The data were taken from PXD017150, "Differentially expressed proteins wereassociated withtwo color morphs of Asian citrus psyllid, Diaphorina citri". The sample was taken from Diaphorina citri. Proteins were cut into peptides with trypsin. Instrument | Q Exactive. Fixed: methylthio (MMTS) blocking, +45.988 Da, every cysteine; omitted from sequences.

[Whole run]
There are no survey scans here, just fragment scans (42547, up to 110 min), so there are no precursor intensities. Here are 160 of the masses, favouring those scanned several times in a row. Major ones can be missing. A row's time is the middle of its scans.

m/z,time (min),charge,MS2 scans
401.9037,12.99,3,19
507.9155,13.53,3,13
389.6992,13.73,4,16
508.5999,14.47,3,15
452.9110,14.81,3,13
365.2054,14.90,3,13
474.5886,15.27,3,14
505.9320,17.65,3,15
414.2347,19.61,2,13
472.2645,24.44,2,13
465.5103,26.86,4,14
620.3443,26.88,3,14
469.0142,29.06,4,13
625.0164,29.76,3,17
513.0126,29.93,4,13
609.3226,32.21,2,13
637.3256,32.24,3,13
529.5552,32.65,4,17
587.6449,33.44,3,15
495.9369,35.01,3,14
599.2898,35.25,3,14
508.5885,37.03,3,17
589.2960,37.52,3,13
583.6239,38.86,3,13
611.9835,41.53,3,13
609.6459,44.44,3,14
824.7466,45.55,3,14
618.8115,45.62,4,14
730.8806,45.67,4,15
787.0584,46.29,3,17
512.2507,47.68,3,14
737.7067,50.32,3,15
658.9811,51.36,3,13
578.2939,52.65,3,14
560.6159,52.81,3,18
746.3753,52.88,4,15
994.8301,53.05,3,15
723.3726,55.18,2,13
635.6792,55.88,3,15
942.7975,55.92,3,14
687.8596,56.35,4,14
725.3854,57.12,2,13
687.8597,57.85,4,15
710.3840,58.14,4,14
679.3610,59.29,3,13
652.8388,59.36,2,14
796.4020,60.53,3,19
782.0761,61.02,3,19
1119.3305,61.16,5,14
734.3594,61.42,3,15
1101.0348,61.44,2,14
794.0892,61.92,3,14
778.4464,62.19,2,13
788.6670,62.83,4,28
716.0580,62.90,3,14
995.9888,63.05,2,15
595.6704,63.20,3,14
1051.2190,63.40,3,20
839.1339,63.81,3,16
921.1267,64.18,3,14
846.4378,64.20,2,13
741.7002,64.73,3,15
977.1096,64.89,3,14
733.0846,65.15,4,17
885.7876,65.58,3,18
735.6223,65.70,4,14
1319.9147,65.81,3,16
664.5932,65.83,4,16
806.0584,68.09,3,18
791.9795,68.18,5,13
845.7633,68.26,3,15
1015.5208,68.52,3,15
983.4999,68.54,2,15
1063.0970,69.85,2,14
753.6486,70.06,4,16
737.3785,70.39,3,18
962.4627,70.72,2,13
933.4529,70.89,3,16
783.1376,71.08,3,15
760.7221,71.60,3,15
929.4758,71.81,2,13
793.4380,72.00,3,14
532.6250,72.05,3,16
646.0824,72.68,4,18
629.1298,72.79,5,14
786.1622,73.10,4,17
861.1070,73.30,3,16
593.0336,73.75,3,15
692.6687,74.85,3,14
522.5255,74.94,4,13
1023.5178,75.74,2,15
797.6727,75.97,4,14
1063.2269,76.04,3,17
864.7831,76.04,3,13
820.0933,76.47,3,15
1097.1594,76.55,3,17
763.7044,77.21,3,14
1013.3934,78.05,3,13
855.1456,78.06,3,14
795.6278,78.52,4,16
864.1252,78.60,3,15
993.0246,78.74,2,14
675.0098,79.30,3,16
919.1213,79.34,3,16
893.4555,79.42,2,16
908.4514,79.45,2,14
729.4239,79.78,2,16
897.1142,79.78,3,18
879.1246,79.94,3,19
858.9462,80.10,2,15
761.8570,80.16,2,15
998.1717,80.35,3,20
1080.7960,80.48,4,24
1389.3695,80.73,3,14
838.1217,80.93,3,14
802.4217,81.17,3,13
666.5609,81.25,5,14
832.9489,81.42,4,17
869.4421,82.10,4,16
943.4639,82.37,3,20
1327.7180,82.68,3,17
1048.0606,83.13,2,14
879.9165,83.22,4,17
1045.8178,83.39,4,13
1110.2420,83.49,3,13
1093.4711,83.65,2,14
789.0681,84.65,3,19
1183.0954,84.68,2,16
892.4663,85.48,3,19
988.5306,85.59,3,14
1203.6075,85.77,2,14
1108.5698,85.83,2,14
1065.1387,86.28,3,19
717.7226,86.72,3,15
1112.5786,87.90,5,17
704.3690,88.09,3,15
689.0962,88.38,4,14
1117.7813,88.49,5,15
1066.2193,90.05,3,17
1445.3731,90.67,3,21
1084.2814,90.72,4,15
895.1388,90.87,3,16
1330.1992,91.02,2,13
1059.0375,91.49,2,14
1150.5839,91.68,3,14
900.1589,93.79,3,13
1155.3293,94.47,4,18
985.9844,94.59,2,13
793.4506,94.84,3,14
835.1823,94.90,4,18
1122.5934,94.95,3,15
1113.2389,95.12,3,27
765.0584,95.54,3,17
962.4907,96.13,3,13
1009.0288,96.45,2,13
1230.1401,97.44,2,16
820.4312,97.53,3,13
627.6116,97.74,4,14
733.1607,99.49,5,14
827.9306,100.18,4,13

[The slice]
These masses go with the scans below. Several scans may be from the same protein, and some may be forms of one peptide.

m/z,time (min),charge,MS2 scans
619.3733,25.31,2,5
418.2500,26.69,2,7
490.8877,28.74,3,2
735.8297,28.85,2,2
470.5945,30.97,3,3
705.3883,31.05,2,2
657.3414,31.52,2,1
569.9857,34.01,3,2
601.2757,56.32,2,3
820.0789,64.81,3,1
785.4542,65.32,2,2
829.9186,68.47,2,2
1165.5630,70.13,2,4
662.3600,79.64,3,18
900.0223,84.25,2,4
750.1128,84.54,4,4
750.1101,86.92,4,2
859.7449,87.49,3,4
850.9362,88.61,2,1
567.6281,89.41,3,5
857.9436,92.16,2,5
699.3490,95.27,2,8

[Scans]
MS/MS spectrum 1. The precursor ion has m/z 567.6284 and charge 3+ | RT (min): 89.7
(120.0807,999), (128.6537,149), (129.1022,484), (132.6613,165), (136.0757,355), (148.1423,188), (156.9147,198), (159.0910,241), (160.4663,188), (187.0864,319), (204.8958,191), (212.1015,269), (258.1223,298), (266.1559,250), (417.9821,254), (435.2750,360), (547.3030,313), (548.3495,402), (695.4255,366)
Candidate: AWFPNENFFIIFR, probability 0.90
Protein: Uncharacterized protein LOC113472388 (LOC113472388, A0A3Q0JHN8)
Fragment assignments: 120.0807 = immonium F; 159.0910 = immonium W; 212.1015 = internal-PN; 258.1223 = b2; 435.2750 = y3; 548.3495 = y4; 695.4255 = y5

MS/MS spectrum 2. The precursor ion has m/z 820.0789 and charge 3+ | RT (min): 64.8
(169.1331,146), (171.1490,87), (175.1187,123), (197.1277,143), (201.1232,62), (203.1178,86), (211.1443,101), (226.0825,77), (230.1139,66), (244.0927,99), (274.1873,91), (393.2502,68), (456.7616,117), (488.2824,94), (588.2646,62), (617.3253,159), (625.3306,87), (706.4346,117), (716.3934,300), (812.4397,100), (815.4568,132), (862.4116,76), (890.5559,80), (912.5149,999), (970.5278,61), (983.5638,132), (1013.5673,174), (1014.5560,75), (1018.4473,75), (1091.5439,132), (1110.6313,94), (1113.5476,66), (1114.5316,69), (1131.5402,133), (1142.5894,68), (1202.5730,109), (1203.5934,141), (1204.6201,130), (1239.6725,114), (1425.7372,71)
Candidate: KYGLYYDDLANETPVVEEALR, probability 0.99
Protein: Cytochrome b-c1 complex subunit 7 (LOC103521458, A0A1S3DMZ0)
Fragment assignments: 169.1331 = internal-PV-CO; 175.1187 = y1; 197.1277 = internal-PV; 226.0825 = internal-NE-H2O; 244.0927 = internal-NE; 456.7616 = y8++; 488.2824 = y4; 617.3253 = y5; 625.3306 = b5; 716.3934 = y6; 815.4568 = y7; 912.5149 = y8; 1013.5673 = y9; 1018.4473 = b8; 1131.5402 = b9; 1202.5730 = b10

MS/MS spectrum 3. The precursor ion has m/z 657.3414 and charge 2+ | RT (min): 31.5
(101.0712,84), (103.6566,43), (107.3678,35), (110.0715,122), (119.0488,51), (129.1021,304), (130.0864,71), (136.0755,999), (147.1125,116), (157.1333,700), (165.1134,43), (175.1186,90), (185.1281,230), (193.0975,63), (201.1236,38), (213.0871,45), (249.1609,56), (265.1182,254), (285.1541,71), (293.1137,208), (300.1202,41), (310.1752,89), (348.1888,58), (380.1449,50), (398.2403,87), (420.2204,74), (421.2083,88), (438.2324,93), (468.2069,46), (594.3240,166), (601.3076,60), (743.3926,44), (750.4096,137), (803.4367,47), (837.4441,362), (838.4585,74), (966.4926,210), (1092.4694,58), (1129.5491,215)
Candidate: AIYESGVGVQYK, probability 0.99
Protein: Uncharacterized protein LOC103510432 isoform X1 (LOC103510432, A0A1S4EDB0)
Fragment assignments: 101.0712 = immonium Q; 129.1021 = y1-H2O; 130.0864 = y1-NH3; 136.0755 = immonium Y; 147.1125 = y1; 157.1333 = a2; 185.1281 = b2; 265.1182 = internal-YE-CO; 285.1541 = internal-GVQ; 293.1137 = internal-YE; 310.1752 = y2; 348.1888 = b3; 380.1449 = internal-YES; 420.2204 = y3-H2O; 421.2083 = y3-NH3; 438.2324 = y3; 594.3240 = y5; 750.4096 = y7; 837.4441 = y8; 966.4926 = y9; 1129.5491 = y10

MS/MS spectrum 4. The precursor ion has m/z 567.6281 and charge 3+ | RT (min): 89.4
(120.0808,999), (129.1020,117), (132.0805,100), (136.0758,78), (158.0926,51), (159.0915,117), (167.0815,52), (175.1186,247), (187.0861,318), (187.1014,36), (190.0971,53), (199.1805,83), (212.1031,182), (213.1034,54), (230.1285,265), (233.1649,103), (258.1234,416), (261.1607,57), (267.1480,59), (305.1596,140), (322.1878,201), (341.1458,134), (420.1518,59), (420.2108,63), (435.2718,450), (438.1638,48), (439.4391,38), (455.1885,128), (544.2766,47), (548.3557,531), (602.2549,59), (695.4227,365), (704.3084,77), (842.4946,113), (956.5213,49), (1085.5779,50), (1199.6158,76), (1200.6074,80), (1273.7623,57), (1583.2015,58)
Same precursor as scan 1 and at about the same time. The peaks in common include that scan's b2, y3, y4 and y5.
Candidate: AWFPNENFFIIFR, probability 0.90
Protein: Uncharacterized protein LOC113472388 (LOC113472388, A0A3Q0JHN8)
Fragment assignments: 120.0808 = immonium F; 158.0926 = y1-NH3; 159.0915 = immonium W; 175.1186 = y1; 212.1031 = internal-PN; 230.1285 = a2; 233.1649 = internal-FI-CO; 258.1234 = b2; 261.1607 = internal-FI; 305.1596 = y2-NH3; 322.1878 = y2; 341.1458 = internal-PNE; 435.2718 = y3; 455.1885 = internal-PNEN; 548.3557 = y4; 602.2549 = internal-PNENF; 695.4227 = y5; 842.4946 = y6; 1085.5779 = y8; 1199.6158 = y9

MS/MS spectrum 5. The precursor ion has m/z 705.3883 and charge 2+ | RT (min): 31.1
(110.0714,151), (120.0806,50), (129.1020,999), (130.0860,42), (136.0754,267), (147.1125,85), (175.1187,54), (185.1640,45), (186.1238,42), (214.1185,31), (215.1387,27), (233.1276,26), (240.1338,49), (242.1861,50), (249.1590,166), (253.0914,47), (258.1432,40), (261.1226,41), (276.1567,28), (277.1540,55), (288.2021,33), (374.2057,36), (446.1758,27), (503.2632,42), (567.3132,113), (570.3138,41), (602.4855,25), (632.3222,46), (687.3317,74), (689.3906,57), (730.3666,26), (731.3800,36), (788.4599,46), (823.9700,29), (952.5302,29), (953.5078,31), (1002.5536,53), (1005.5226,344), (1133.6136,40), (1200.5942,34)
Candidate: YLKPYIEQVEK, probability 0.99
Protein: Cytochrome b-c1 complex subunit 7 (LOC103521458, A0A1S3DMZ0)
Fragment assignments: 129.1020 = y1-H2O; 130.0860 = y1-NH3; 136.0754 = immonium Y; 147.1125 = y1; 249.1590 = a2; 258.1432 = y2-H2O; 276.1567 = y2; 277.1540 = b2; 374.2057 = internal-PYI; 503.2632 = y8++; 567.3132 = y9++; 632.3222 = y5; 1005.5226 = y8; 1133.6136 = y9

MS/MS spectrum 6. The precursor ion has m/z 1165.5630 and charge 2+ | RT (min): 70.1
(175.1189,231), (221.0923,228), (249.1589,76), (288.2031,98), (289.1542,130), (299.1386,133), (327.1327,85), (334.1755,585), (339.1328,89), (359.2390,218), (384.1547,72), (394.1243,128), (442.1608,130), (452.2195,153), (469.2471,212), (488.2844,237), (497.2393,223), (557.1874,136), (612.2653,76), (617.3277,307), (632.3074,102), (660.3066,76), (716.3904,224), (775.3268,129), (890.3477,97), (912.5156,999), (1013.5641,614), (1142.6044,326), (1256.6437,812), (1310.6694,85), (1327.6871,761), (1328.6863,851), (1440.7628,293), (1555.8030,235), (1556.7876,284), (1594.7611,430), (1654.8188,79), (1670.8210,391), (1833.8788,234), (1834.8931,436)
Against scan 2, the neutral mass is about 128.10 Da lighter. The peaks in common include that scan's y1, y4, y5, y6, y8 and y9. Shifted by that mass: scan 2's b5 to 497.2393 (b4 here), b8 to 890.3477 (b7 here).
Candidate: YGLYYDDLANETPVVEEALR, probability 0.99
Protein: Cytochrome b-c1 complex subunit 7 (LOC103521458, A0A1S3DMZ0)
Fragment assignments: 175.1189 = y1; 221.0923 = b2; 288.2031 = y2; 299.1386 = internal-YY-CO; 327.1327 = internal-YY; 334.1755 = b3; 359.2390 = y3; 394.1243 = internal-YDD; 442.1608 = internal-YYD; 469.2471 = a4; 488.2844 = y4; 497.2393 = b4; 557.1874 = internal-YYDD; 617.3277 = y5; 632.3074 = a5; 660.3066 = b5; 716.3904 = y6; 775.3268 = b6; 890.3477 = b7; 912.5156 = y8; 1013.5641 = y9; 1142.6044 = y10; 1256.6437 = y11; 1310.6694 = y12-NH3; 1327.6871 = y12; 1328.6863 = y12 iso1; 1440.7628 = y13; 1555.8030 = y14; 1670.8210 = y15; 1833.8788 = y16; 1834.8931 = y16 iso1

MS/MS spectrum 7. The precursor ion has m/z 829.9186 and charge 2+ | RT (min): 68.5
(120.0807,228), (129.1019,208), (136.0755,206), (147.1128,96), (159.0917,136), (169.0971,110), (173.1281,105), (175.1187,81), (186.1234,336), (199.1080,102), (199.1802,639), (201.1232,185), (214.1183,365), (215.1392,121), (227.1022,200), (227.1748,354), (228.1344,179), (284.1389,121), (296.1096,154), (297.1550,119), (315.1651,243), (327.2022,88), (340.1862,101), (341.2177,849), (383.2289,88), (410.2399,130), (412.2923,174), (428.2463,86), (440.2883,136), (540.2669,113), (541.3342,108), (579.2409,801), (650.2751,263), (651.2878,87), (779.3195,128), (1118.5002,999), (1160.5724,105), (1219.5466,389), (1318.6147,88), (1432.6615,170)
Candidate: LINVTPEIEAPWCK, probability 0.99
Protein: Uncharacterized protein LOC103510432 isoform X1 (LOC103510432, A0A1S4EDB0)
Fragment assignments: 129.1019 = y1-H2O; 147.1128 = y1; 159.0917 = immonium W; 169.0971 = internal-AP; 173.1281 = internal-VT-CO; 186.1234 = internal-NV-CO; 199.1080 = internal-TP; 199.1802 = a2; 201.1232 = internal-VT; 214.1183 = internal-NV; 227.1022 = internal-PE; 227.1748 = b2; 228.1344 = internal-IN; 284.1389 = internal-PW; 296.1096 = y2; 297.1550 = internal-NVT-H2O; 315.1651 = internal-NVT; 327.2022 = internal-INV; 340.1862 = internal-PEI; 341.2177 = b3; 412.2923 = a4; 428.2463 = internal-INVT; 440.2883 = b4; 540.2669 = internal-PEIEA; 541.3342 = b5; 579.2409 = y4; 650.2751 = y5; 779.3195 = y6; 1118.5002 = y9; 1219.5466 = y10; 1318.6147 = y11; 1432.6615 = y12

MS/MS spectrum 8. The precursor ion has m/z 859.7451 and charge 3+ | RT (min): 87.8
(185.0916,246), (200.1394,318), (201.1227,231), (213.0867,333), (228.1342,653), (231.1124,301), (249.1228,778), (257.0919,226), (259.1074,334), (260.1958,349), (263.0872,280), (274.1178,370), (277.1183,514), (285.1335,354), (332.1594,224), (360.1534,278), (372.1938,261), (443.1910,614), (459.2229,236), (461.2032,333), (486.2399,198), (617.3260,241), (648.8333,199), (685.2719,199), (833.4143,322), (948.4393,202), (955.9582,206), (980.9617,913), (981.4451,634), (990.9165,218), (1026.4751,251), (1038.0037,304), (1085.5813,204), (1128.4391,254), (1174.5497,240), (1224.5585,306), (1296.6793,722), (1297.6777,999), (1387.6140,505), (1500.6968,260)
Candidate: EFLNLPDFTIYFEDHSFSDIK, probability 0.90
Protein: Uncharacterized protein LOC113472388 (LOC113472388, A0A3Q0JHN8)
Fragment assignments: 249.1228 = a2; 259.1074 = b2-H2O; 260.1958 = y2; 277.1183 = b2; 360.1534 = internal-PDF; 372.1938 = b3-H2O; 461.2032 = internal-PDFT; 486.2399 = b4-H2O; 617.3260 = b5; 833.4143 = y7; 948.4393 = y8; 1224.5585 = y10; 1387.6140 = y11; 1500.6968 = y12

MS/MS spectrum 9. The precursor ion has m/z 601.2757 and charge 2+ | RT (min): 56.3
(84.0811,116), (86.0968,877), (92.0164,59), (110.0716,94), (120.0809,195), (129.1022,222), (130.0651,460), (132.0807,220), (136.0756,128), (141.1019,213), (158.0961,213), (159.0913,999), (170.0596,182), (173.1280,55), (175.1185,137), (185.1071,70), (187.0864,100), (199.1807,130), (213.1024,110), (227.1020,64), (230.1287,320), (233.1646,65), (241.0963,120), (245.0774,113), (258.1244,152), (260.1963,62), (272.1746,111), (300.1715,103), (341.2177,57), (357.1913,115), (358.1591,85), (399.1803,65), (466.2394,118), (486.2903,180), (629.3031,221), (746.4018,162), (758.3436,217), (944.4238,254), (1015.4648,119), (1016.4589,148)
Candidate: WAWEYSGFR, probability 0.99
Protein: Cytochrome b-c1 complex subunit 7 (LOC103521458, A0A1S3DMZ0)
Fragment assignments: 120.0809 = immonium F; 136.0756 = immonium Y; 159.0913 = immonium W; 175.1185 = y1; 230.1287 = a2; 258.1244 = b2; 466.2394 = y4; 629.3031 = y5; 758.3436 = y6; 944.4238 = y7; 1015.4648 = y8

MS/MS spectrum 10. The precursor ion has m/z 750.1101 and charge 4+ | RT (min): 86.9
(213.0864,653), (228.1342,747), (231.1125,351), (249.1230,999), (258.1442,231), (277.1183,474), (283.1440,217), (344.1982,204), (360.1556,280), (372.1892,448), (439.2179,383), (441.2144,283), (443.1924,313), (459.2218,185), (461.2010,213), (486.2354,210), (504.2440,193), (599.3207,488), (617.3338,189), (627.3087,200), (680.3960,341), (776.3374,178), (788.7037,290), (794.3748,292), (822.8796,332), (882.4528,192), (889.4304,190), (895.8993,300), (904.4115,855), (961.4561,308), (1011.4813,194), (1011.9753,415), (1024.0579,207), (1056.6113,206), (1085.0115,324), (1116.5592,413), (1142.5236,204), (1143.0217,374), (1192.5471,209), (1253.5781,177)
Against scan 8, this peptide measures about 420.20 Da heavier. Recurring here: that scan's b2 and b5. Moved by the same mass: scan 8's y2 to 680.3960 (y5 here).
Candidate: EFLNLPDFTIYFEDHSFSDIKYEK, probability 0.99
Protein: Uncharacterized protein LOC113472388 (LOC113472388, A0A3Q0JHN8)
Fragment assignments: 213.0864 = internal-PD; 228.1342 = internal-LN; 249.1230 = a2; 258.1442 = y2-H2O; 277.1183 = b2; 360.1556 = internal-PDF; 372.1892 = b3-H2O; 439.2179 = y3; 461.2010 = internal-PDFT; 486.2354 = b4-H2O; 504.2440 = b4; 599.3207 = b5-H2O; 617.3338 = b5; 627.3087 = y10++; 680.3960 = y5; 794.3748 = y19+++; 822.8796 = y13++; 882.4528 = y7; 895.8993 = y14-NH3++; 904.4115 = y14++; 1011.4813 = y16++; 1011.9753 = y16++ iso1; 1085.0115 = y17++; 1116.5592 = y9; 1142.5236 = y18++; 1143.0217 = y18++ iso1

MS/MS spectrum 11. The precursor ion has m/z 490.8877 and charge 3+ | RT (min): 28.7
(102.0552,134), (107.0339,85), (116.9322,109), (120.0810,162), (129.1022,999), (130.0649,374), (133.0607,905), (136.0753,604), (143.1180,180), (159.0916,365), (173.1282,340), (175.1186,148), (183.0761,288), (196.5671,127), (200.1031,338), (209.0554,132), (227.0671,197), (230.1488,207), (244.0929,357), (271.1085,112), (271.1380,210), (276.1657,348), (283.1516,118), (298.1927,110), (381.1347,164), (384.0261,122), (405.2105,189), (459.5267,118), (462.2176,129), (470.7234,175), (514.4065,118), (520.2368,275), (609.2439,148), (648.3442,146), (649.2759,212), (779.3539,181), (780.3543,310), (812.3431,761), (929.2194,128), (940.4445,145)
Candidate: DQWTKYEDETR, probability 0.99
Protein: Cytochrome b-c1 complex subunit 7 (LOC103521458, A0A1S3DMZ0)
Fragment assignments: 102.0552 = immonium E; 136.0753 = immonium Y; 159.0916 = immonium W; 175.1186 = y1; 227.0671 = b2-NH3; 244.0929 = b2; 276.1657 = y2; 405.2105 = y3; 470.7234 = y7++; 520.2368 = y4; 649.2759 = y5; 812.3431 = y6; 940.4445 = y7

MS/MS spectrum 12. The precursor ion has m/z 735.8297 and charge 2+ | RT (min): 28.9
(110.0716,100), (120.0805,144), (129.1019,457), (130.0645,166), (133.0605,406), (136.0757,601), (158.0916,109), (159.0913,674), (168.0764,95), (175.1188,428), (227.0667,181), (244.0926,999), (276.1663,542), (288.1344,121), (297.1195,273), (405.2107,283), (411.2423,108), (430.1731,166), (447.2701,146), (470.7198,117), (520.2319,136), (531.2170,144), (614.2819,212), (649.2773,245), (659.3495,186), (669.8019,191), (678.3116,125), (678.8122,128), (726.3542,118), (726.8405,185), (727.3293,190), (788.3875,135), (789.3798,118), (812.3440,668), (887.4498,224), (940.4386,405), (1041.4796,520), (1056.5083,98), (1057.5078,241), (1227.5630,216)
The same neutral mass as scan 11, at another charge and at about the same time. Recurring here: that scan's y1, y2, y3, y4, y5, y6, y7 and y7++.
Candidate: DQWTKYEDETR, probability 0.99
Protein: Cytochrome b-c1 complex subunit 7 (LOC103521458, A0A1S3DMZ0)
Fragment assignments: 136.0757 = immonium Y; 158.0916 = y1-NH3; 159.0913 = immonium W; 175.1188 = y1; 227.0667 = b2-NH3; 244.0926 = b2; 276.1663 = y2; 288.1344 = internal-WT; 405.2107 = y3; 430.1731 = b3; 470.7198 = y7++; 520.2319 = y4; 531.2170 = b4; 614.2819 = y9++; 649.2773 = y5; 669.8019 = y10-NH3++; 678.3116 = y10++; 678.8122 = y10++ iso1; 727.3293 = prec-NH3++; 812.3440 = y6; 940.4386 = y7; 1041.4796 = y8; 1227.5630 = y9

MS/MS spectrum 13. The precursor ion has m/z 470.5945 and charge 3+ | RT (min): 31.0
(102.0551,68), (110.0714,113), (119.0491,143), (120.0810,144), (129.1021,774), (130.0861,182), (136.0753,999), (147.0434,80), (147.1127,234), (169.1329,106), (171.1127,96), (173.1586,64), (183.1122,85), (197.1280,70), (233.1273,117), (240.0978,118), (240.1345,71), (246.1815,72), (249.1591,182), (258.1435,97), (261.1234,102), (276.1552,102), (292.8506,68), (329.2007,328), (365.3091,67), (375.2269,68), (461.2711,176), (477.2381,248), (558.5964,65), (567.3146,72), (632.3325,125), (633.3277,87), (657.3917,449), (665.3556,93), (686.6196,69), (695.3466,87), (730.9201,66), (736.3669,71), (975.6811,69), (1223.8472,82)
Same neutral mass as scan 5, at another charge and at about the same time. Shared peaks include scan 5's y1, y2, y5 and y9++.
Candidate: YLKPYIEQVEK, probability 0.99
Protein: Cytochrome b-c1 complex subunit 7 (LOC103521458, A0A1S3DMZ0)
Fragment assignments: 102.0551 = immonium E; 129.1021 = y1-H2O; 130.0861 = y1-NH3; 136.0753 = immonium Y; 147.1127 = y1; 249.1591 = a2; 258.1435 = y2-H2O; 276.1552 = y2; 375.2269 = y3; 567.3146 = y9++; 632.3325 = y5; 665.3556 = b5

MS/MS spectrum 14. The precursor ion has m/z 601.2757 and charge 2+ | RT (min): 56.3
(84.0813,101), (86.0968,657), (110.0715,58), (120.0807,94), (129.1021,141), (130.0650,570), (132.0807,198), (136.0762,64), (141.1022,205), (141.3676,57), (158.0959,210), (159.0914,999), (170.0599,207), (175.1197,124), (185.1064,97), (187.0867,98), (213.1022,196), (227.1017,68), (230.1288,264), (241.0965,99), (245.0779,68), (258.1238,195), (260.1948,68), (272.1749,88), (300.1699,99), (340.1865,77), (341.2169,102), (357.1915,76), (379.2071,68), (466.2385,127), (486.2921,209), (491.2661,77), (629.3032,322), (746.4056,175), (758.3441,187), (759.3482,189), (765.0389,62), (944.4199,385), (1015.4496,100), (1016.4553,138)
The same precursor as scan 9 and at about the same time. The peaks in common include that scan's b2, y1, y4, y5, y6, y7 and y8.
Candidate: WAWEYSGFR, probability 0.99
Protein: Cytochrome b-c1 complex subunit 7 (LOC103521458, A0A1S3DMZ0)
Fragment assignments: 120.0807 = immonium F; 136.0762 = immonium Y; 159.0914 = immonium W; 175.1197 = y1; 230.1288 = a2; 258.1238 = b2; 379.2071 = y3; 466.2385 = y4; 629.3032 = y5; 758.3441 = y6; 944.4199 = y7; 1015.4496 = y8

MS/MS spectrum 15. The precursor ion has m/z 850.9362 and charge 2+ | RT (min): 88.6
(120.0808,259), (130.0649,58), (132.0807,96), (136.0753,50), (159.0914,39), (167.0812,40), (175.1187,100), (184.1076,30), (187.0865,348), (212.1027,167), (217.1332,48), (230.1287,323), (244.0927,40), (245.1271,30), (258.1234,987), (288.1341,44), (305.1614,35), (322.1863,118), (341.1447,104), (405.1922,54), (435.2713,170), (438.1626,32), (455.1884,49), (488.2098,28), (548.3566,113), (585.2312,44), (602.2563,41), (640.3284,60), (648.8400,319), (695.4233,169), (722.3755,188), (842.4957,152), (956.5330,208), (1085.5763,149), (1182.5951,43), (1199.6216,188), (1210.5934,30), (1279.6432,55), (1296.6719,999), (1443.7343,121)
Same neutral mass as scan 4, in a different charge state. The peaks in common include that scan's y1, y2, y3, y4, y5, y6, y8 and y9.
Candidate: AWFPNENFFIIFR, probability 0.99
Protein: Uncharacterized protein LOC113472388 (LOC113472388, A0A3Q0JHN8)
Fragment assignments: 120.0808 = immonium F; 159.0914 = immonium W; 175.1187 = y1; 184.1076 = internal-PN-CO; 212.1027 = internal-PN; 217.1332 = internal-FP-CO; 230.1287 = a2; 244.0927 = internal-NE; 245.1271 = internal-FP; 258.1234 = b2; 305.1614 = y2-NH3; 322.1863 = y2; 341.1447 = internal-PNE; 405.1922 = b3; 435.2713 = y3; 455.1884 = internal-PNEN; 488.2098 = internal-FPNE; 548.3566 = y4; 602.2563 = internal-PNENF; 640.3284 = y10-NH3++; 648.8400 = y10++; 695.4233 = y5; 722.3755 = y11++; 842.4957 = y6; 956.5330 = y7; 1085.5763 = y8; 1182.5951 = y9-NH3; 1199.6216 = y9; 1279.6432 = y10-NH3; 1296.6719 = y10; 1443.7343 = y11

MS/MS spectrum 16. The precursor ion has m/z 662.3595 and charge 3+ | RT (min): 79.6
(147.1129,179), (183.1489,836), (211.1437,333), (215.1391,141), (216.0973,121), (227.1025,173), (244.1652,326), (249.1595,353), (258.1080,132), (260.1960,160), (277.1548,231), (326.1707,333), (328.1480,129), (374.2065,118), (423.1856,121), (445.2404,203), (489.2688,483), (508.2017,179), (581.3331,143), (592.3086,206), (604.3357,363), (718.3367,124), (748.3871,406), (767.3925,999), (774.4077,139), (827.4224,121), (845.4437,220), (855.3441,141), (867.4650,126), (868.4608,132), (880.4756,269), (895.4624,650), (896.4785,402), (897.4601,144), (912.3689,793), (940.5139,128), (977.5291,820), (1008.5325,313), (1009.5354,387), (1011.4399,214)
Candidate: no confident match

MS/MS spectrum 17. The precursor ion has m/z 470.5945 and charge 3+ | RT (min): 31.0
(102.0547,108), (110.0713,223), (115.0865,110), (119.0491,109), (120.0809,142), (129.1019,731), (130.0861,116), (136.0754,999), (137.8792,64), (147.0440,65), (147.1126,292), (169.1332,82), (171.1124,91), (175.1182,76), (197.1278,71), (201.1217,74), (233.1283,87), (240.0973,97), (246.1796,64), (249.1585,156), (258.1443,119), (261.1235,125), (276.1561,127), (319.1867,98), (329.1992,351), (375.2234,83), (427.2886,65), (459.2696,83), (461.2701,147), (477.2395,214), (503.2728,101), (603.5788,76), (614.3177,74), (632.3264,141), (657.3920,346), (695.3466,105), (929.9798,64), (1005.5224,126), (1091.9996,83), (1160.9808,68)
The same precursor as scan 13 and at about the same time. Recurring here: that scan's y1, y2, y3 and y5.
Candidate: YLKPYIEQVEK, probability 0.99
Protein: Cytochrome b-c1 complex subunit 7 (LOC103521458, A0A1S3DMZ0)
Fragment assignments: 102.0547 = immonium E; 129.1019 = y1-H2O; 130.0861 = y1-NH3; 136.0754 = immonium Y; 147.1126 = y1; 249.1585 = a2; 258.1443 = y2-H2O; 276.1561 = y2; 375.2234 = y3; 614.3177 = y5-H2O; 632.3264 = y5; 1005.5224 = y8

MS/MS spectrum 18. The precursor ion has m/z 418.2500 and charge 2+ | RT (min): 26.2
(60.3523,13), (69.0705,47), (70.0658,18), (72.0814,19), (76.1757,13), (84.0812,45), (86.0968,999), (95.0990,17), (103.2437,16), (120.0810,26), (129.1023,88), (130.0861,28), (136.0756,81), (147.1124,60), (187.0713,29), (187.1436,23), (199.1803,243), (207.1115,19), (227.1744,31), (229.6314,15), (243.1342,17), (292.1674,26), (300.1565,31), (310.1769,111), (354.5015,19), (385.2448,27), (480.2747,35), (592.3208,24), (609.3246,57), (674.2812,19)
Candidate: IIEGIYK, probability 0.60
Protein: Uncharacterized protein LOC113472388 (LOC113472388, A0A3Q0JHN8), if the peptide is right
Fragment assignments: 84.0812 = immonium K-NH3; 86.0968 = immonium L/I; 129.1023 = y1-H2O; 130.0861 = y1-NH3; 136.0756 = immonium Y; 147.1124 = y1; 187.0713 = internal-EG; 199.1803 = a2; 227.1744 = b2; 243.1342 = internal-IE; 292.1674 = y2-H2O; 300.1565 = internal-IEG; 310.1769 = y2; 480.2747 = y4; 609.3246 = y5

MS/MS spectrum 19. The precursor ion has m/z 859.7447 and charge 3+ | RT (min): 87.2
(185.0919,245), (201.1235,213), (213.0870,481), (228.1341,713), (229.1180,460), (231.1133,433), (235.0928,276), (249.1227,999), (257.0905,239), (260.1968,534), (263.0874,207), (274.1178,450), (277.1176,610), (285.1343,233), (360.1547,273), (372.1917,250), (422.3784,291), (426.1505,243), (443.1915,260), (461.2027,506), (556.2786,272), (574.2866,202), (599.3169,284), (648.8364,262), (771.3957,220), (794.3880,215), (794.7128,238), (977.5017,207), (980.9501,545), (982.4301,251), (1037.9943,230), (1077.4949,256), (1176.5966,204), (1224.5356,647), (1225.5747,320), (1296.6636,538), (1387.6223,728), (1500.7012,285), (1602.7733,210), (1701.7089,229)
Same precursor as scan 8. Recurring here: that scan's b2, y2, y11 and y12.
Candidate: EFLNLPDFTIYFEDHSFSDIK, probability 0.90
Protein: Uncharacterized protein LOC113472388 (LOC113472388, A0A3Q0JHN8)
Fragment assignments: 249.1227 = a2; 260.1968 = y2; 277.1176 = b2; 360.1547 = internal-PDF; 372.1917 = b3-H2O; 461.2027 = internal-PDFT; 574.2866 = internal-PDFTI; 599.3169 = b5-H2O; 980.9501 = y16++; 1077.4949 = y9; 1387.6223 = y11; 1500.7012 = y12

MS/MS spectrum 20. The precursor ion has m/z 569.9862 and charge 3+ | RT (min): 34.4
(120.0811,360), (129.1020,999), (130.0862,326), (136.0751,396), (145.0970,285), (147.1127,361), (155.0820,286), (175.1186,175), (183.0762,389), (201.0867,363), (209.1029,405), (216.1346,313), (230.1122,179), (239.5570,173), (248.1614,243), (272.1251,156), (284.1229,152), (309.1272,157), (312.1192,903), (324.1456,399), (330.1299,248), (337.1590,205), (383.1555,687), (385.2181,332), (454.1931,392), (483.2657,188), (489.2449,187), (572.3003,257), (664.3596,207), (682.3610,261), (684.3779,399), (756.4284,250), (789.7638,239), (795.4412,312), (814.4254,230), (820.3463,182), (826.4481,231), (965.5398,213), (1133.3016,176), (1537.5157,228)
Candidate: SKVEEAVAVLQAHQAK, probability 0.90
Protein: Uncharacterized protein LOC103511826 (LOC103511826, A0A3Q0IYE9)
Fragment assignments: 129.1020 = y1-H2O; 130.0862 = y1-NH3; 147.1127 = y1; 216.1346 = b2; 483.2657 = y4; 682.3610 = y6; 795.4412 = y7; 814.4254 = b8; 965.5398 = y9

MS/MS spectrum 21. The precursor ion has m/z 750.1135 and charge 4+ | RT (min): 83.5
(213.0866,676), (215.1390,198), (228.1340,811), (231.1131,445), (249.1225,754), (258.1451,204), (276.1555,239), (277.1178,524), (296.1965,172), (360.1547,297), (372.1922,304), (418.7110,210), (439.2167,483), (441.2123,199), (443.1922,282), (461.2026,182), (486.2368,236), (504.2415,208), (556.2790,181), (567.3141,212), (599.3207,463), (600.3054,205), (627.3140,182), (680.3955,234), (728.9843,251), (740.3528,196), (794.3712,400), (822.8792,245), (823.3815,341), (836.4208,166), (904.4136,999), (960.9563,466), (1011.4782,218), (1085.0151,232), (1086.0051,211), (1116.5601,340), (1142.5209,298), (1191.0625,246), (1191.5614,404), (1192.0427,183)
Same precursor as scan 10, but 3 min earlier. Recurring here: that scan's y9, y10++, y13++, y14++, y16++, y17++, y18++ and y19+++.
Candidate: EFLNLPDFTIYFEDHSFSDIKYEK, probability 0.99
Protein: Uncharacterized protein LOC113472388 (LOC113472388, A0A3Q0JHN8)
Fragment assignments: 213.0866 = internal-PD; 215.1390 = internal-TI; 228.1340 = internal-LN; 249.1225 = a2; 258.1451 = y2-H2O; 276.1555 = y2; 277.1178 = b2; 360.1547 = internal-PDF; 372.1922 = b3-H2O; 439.2167 = y3; 461.2026 = internal-PDFT; 486.2368 = b4-H2O; 504.2415 = b4; 567.3141 = y4; 599.3207 = b5-H2O; 600.3054 = b5-NH3; 627.3140 = y10++; 680.3955 = y5; 794.3712 = y19+++; 822.8792 = y13++; 823.3815 = y13++ iso1; 904.4136 = y14++; 960.9563 = y15++; 1011.4782 = y16++; 1085.0151 = y17++; 1116.5601 = y9; 1142.5209 = y18++; 1191.0625 = y19++; 1191.5614 = y19++ iso1

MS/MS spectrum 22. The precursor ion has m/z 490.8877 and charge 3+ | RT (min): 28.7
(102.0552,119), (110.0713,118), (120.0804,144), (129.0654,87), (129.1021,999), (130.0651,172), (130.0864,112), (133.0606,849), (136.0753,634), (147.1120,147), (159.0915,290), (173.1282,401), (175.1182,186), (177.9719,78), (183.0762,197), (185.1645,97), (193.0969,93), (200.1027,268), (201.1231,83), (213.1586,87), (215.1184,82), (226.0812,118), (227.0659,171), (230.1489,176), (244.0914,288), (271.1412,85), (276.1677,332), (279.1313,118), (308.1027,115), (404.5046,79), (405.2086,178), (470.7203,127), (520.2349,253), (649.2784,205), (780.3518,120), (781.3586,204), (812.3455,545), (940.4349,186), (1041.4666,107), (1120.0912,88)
The same precursor as scan 11 and at about the same time. Recurring here: scan 11's y1, y2, y3, y4, y5, y6, y7 and y7++.
Candidate: DQWTKYEDETR, probability 0.99
Protein: Cytochrome b-c1 complex subunit 7 (LOC103521458, A0A1S3DMZ0)
Fragment assignments: 102.0552 = immonium E; 136.0753 = immonium Y; 159.0915 = immonium W; 175.1182 = y1; 226.0812 = b2-H2O; 227.0659 = b2-NH3; 230.1489 = internal-TK; 244.0914 = b2; 276.1677 = y2; 405.2086 = y3; 470.7203 = y7++; 520.2349 = y4; 649.2784 = y5; 812.3455 = y6; 940.4349 = y7

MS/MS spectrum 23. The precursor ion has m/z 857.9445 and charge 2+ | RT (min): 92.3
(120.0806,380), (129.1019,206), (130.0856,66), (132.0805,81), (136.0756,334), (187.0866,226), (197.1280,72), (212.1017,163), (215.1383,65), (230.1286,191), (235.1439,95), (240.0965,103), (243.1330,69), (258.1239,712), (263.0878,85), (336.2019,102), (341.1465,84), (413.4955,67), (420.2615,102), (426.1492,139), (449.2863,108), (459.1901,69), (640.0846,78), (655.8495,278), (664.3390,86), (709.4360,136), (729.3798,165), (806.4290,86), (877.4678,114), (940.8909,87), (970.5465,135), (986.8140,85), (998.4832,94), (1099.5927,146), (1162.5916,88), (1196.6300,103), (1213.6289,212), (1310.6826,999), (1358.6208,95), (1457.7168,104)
Against scan 1, this peptide measures about 14.01 Da heavier. Shared peaks include that scan's b2. Moved by the same mass: that scan's y3 to 449.2863, y5 to 709.4360.
Candidate: AWFPNENFFIIFR(+14.02), probability 0.90
Protein: Uncharacterized protein LOC113472388 (LOC113472388, A0A3Q0JHN8)
Fragment assignments: 120.0806 = immonium F; 212.1017 = internal-PN; 230.1286 = a2; 258.1239 = b2; 336.2019 = y2; 341.1465 = internal-PNE; 449.2863 = y3; 655.8495 = y10++; 709.4360 = y5; 729.3798 = y11++; 970.5465 = y7; 1099.5927 = y8; 1213.6289 = y9; 1310.6826 = y10

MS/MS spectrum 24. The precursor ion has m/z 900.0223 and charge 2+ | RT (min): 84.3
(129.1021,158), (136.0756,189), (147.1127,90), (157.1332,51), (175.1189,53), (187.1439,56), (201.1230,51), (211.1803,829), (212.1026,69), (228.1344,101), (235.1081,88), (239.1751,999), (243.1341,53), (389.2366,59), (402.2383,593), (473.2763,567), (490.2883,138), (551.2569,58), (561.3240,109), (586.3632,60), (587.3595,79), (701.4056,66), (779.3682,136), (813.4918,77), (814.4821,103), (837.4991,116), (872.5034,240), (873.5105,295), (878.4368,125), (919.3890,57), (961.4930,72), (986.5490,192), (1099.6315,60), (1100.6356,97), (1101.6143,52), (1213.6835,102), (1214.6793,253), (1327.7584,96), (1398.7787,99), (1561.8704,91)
Candidate: no confident match

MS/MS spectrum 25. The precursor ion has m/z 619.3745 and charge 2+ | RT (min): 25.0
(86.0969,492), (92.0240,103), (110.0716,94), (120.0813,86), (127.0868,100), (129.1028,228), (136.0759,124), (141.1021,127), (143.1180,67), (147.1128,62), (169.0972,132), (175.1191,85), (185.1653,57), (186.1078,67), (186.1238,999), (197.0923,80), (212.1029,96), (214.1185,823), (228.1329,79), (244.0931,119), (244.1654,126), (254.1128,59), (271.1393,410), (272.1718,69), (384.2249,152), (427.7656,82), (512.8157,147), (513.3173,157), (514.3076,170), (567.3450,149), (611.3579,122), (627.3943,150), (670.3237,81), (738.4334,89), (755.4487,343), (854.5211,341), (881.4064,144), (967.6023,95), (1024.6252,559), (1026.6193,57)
Candidate: unassigned

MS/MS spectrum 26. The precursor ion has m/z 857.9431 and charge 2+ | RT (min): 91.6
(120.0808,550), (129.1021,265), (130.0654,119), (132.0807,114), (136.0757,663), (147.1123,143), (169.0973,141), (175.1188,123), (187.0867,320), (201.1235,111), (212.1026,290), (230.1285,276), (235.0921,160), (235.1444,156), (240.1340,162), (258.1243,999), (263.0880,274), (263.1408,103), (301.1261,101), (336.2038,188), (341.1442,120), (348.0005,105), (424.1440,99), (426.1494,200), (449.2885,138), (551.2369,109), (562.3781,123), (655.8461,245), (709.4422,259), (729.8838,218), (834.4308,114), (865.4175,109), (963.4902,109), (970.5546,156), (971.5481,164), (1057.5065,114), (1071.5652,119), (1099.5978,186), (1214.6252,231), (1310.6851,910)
Candidate: AWFPNENFFIIFR(+14.02), probability 0.45
Protein: Uncharacterized protein LOC113472388 (LOC113472388, A0A3Q0JHN8), if the peptide is right
Fragment assignments: 120.0808 = immonium F; 212.1026 = internal-PN; 230.1285 = a2; 258.1243 = b2; 336.2038 = y2; 341.1442 = internal-PNE; 449.2885 = y3; 562.3781 = y4; 655.8461 = y10++; 709.4422 = y5; 970.5546 = y7; 1099.5978 = y8; 1310.6851 = y10

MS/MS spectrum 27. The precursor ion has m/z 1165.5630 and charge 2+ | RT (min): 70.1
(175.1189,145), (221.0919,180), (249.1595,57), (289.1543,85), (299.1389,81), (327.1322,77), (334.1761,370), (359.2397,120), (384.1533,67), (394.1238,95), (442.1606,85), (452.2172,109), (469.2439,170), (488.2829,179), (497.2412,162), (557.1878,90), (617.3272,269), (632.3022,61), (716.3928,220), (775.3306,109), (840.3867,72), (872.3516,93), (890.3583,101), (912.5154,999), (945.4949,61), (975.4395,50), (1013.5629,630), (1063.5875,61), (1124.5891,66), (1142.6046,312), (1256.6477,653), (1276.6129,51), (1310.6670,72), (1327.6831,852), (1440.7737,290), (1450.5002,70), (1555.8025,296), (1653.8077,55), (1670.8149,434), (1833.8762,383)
The same precursor as scan 6 and at about the same time. Shared peaks include scan 6's y9, y10, y11, y12, y13, y14, y15 and y16.
Candidate: YGLYYDDLANETPVVEEALR, probability 0.99
Protein: Cytochrome b-c1 complex subunit 7 (LOC103521458, A0A1S3DMZ0)
Fragment assignments: 175.1189 = y1; 221.0919 = b2; 299.1389 = internal-YY-CO; 327.1322 = internal-YY; 334.1761 = b3; 359.2397 = y3; 394.1238 = internal-YDD; 442.1606 = internal-YYD; 469.2439 = a4; 488.2829 = y4; 497.2412 = b4; 557.1878 = internal-YYDD; 617.3272 = y5; 716.3928 = y6; 775.3306 = b6; 872.3516 = b7-H2O; 890.3583 = b7; 912.5154 = y8; 1013.5629 = y9; 1124.5891 = y10-H2O; 1142.6046 = y10; 1256.6477 = y11; 1310.6670 = y12-NH3; 1327.6831 = y12; 1440.7737 = y13; 1555.8025 = y14; 1653.8077 = y15-NH3; 1670.8149 = y15; 1833.8762 = y16

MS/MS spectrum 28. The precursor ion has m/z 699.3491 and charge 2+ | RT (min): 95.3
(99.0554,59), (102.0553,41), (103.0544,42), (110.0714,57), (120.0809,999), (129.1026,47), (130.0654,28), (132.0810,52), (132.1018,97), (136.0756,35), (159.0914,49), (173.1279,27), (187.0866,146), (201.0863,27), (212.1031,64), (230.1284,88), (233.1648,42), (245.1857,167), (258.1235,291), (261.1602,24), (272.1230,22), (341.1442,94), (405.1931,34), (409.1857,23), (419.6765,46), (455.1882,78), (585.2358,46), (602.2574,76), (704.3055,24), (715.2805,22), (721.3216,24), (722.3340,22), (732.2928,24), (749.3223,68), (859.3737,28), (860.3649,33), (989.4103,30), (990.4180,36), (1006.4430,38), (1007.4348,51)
Relative to scan 15, the neutral mass is about 303.17 Da lighter. Shared peaks include scan 15's b2 and b3. Shifted by that mass: that scan's y3 to 132.1018 (y1 here), y4 to 245.1857 (y2 here).
Candidate: AWFPNENFFII, probability 0.99
Protein: Uncharacterized protein LOC113472388 (LOC113472388, A0A3Q0JHN8)
Fragment assignments: 102.0553 = immonium E; 120.0809 = immonium F; 132.1018 = y1; 159.0914 = immonium W; 212.1031 = internal-PN; 230.1284 = a2; 233.1648 = internal-FI-CO; 245.1857 = y2; 258.1235 = b2; 261.1602 = internal-FI; 341.1442 = internal-PNE; 405.1931 = b3; 409.1857 = internal-NFF; 455.1882 = internal-PNEN; 602.2574 = internal-PNENF; 749.3223 = internal-PNENFF; 859.3737 = b7; 989.4103 = b8-NH3; 990.4180 = b8-NH3 iso1; 1006.4430 = b8

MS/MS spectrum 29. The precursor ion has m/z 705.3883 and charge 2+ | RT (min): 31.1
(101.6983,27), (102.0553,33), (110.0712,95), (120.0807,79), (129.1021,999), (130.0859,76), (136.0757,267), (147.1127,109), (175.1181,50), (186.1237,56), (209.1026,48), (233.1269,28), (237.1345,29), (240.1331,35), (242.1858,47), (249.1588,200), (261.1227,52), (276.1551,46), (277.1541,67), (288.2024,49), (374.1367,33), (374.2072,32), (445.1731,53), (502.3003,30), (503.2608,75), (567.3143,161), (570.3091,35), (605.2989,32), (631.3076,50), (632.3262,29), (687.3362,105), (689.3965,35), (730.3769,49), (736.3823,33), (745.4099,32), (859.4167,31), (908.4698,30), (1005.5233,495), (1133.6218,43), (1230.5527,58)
The same precursor as scan 5 and at about the same time. Shared peaks include scan 5's b2, y1, y2, y5, y8, y8++, y9 and y9++.
Candidate: YLKPYIEQVEK, probability 0.99
Protein: Cytochrome b-c1 complex subunit 7 (LOC103521458, A0A1S3DMZ0)
Fragment assignments: 102.0553 = immonium E; 129.1021 = y1-H2O; 130.0859 = y1-NH3; 136.0757 = immonium Y; 147.1127 = y1; 233.1269 = internal-PY-CO; 242.1858 = internal-LK; 249.1588 = a2; 261.1227 = internal-PY; 276.1551 = y2; 277.1541 = b2; 374.2072 = internal-PYI; 502.3003 = b4; 503.2608 = y8++; 567.3143 = y9++; 631.3076 = internal-PYIEQ; 632.3262 = y5; 730.3769 = internal-PYIEQV; 745.4099 = y6; 908.4698 = y7; 1005.5233 = y8; 1133.6218 = y9

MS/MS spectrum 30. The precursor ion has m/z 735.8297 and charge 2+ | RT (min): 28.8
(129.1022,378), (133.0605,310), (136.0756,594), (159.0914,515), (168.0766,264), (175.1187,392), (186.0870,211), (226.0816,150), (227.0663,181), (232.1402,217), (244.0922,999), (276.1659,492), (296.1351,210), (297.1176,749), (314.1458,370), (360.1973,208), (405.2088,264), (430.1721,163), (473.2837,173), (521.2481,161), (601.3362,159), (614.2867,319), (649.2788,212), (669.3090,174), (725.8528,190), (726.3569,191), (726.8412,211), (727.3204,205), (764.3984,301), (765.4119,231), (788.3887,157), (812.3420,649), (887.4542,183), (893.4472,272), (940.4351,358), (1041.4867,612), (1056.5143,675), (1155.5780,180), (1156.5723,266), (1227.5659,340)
The same precursor as scan 12 and at about the same time. The peaks in common include scan 12's y2, y3, y5, y6, y7, y8, y9 and y9++.
Candidate: DQWTKYEDETR, probability 0.99
Protein: Cytochrome b-c1 complex subunit 7 (LOC103521458, A0A1S3DMZ0)
Fragment assignments: 136.0756 = immonium Y; 159.0914 = immonium W; 175.1187 = y1; 226.0816 = b2-H2O; 227.0663 = b2-NH3; 244.0922 = b2; 276.1659 = y2; 405.2088 = y3; 430.1721 = b3; 521.2481 = y8++; 614.2867 = y9++; 649.2788 = y5; 669.3090 = y10-H2O++; 727.3204 = prec-NH3++; 812.3420 = y6; 940.4351 = y7; 1041.4867 = y8; 1227.5659 = y9
Looks chimeric with: QGQVYEYQIQGR/2 at m/z 734.86, with 186.0870 = b2; 232.1402 = y2; 314.1458 = b3; 360.1973 = y3; 473.2837 = y4; 893.4472 = y7; 1056.5143 = y8; 1155.5780 = y9

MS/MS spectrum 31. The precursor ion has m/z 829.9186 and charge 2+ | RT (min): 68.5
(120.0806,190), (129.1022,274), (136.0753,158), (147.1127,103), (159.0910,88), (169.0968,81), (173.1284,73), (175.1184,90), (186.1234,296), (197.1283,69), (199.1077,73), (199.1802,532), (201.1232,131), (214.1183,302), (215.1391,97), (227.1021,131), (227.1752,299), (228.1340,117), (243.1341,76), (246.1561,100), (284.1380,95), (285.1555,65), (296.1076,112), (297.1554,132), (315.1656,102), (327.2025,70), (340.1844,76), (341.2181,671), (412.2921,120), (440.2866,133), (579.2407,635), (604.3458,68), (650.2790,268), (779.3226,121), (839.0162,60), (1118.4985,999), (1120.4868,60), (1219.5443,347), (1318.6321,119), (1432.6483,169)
The same precursor as scan 7 and at about the same time. The peaks in common include scan 7's y1, y2, y4, y5, y6, y9, y10 and y12.
Candidate: LINVTPEIEAPWCK, probability 0.99
Protein: Uncharacterized protein LOC103510432 isoform X1 (LOC103510432, A0A1S4EDB0)
Fragment assignments: 129.1022 = y1-H2O; 147.1127 = y1; 159.0910 = immonium W; 169.0968 = internal-AP; 173.1284 = internal-VT-CO; 186.1234 = internal-NV-CO; 199.1077 = internal-TP; 199.1802 = a2; 201.1232 = internal-VT; 214.1183 = internal-NV; 215.1391 = internal-EI-CO; 227.1021 = internal-PE; 227.1752 = b2; 228.1340 = internal-IN; 243.1341 = internal-EI; 284.1380 = internal-PW; 296.1076 = y2; 297.1554 = internal-NVT-H2O; 315.1656 = internal-NVT; 327.2025 = internal-INV; 340.1844 = internal-PEI; 341.2181 = b3; 412.2921 = a4; 440.2866 = b4; 579.2407 = y4; 650.2790 = y5; 779.3226 = y6; 1118.4985 = y9; 1219.5443 = y10; 1432.6483 = y12

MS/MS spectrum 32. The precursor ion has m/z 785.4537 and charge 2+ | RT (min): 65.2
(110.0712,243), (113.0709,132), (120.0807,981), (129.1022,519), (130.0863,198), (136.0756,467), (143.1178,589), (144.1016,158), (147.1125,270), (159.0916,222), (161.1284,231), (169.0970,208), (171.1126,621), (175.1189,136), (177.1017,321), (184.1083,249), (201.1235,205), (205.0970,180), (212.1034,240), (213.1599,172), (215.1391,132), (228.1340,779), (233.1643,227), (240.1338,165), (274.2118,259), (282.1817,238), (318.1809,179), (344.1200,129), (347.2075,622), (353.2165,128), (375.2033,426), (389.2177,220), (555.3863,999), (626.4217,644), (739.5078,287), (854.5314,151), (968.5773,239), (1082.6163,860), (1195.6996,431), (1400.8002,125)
Candidate: no peptide assigned

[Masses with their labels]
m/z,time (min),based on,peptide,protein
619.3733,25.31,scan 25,unlabelled,-
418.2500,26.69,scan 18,IIEGIYK (uncertain),"Uncharacterized protein LOC113472388 (A0A3Q0JHN8), if the peptide is right"
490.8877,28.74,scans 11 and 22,DQWTKYEDETR,Cytochrome b-c1 complex subunit 7 (A0A1S3DMZ0)
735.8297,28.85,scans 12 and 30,DQWTKYEDETR,Cytochrome b-c1 complex subunit 7 (A0A1S3DMZ0)
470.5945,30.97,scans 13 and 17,YLKPYIEQVEK,Cytochrome b-c1 complex subunit 7 (A0A1S3DMZ0)
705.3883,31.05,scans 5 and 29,YLKPYIEQVEK,Cytochrome b-c1 complex subunit 7 (A0A1S3DMZ0)
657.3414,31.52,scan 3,AIYESGVGVQYK,Uncharacterized protein LOC103510432 isoform X1 (A0A1S4EDB0)
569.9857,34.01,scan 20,SKVEEAVAVLQAHQAK,Uncharacterized protein LOC103511826 (A0A3Q0IYE9)
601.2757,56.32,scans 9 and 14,WAWEYSGFR,Cytochrome b-c1 complex subunit 7 (A0A1S3DMZ0)
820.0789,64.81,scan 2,KYGLYYDDLANETPVVEEALR,Cytochrome b-c1 complex subunit 7 (A0A1S3DMZ0)
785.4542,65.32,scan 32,unlabelled,-
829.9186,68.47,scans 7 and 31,LINVTPEIEAPWCK,Uncharacterized protein LOC103510432 isoform X1 (A0A1S4EDB0)
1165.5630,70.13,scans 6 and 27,YGLYYDDLANETPVVEEALR,Cytochrome b-c1 complex subunit 7 (A0A1S3DMZ0)
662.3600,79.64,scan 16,unlabelled,-
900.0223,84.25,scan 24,unlabelled,-
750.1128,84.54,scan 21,EFLNLPDFTIYFEDHSFSDIKYEK,Uncharacterized protein LOC113472388 (A0A3Q0JHN8)
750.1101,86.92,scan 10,EFLNLPDFTIYFEDHSFSDIKYEK,Uncharacterized protein LOC113472388 (A0A3Q0JHN8)
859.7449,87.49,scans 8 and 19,EFLNLPDFTIYFEDHSFSDIK,Uncharacterized protein LOC113472388 (A0A3Q0JHN8)
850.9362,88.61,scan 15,AWFPNENFFIIFR,Uncharacterized protein LOC113472388 (A0A3Q0JHN8)
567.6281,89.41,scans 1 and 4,AWFPNENFFIIFR,Uncharacterized protein LOC113472388 (A0A3Q0JHN8)
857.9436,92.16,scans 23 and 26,AWFPNENFFIIFR(+14.02),Uncharacterized protein LOC113472388 (A0A3Q0JHN8)
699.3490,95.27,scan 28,AWFPNENFFII,Uncharacterized protein LOC113472388 (A0A3Q0JHN8)

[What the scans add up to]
- Scans 1, 4, 8, 10, 15, 19, 21, 23 and 28: 4 peptides of Uncharacterized protein LOC113472388 (LOC113472388, A0A3Q0JHN8). These scans cover residues 173-196 and 211-223 of its 233 residues. Scans 18 and 26 may belong here too.
- Scans 2, 5, 6, 9, 11, 12, 13, 14, 17, 22, 27, 29 and 30: 5 peptides of Cytochrome b-c1 complex subunit 7 (LOC103521458, A0A1S3DMZ0). These scans cover residues 13-42 and 72-93 of its 105 residues.
- Scans 3, 7 and 31: 2 peptides of Uncharacterized protein LOC103510432 isoform X1 (LOC103510432, A0A1S4EDB0). These scans cover residues 125-150 of its 262 residues.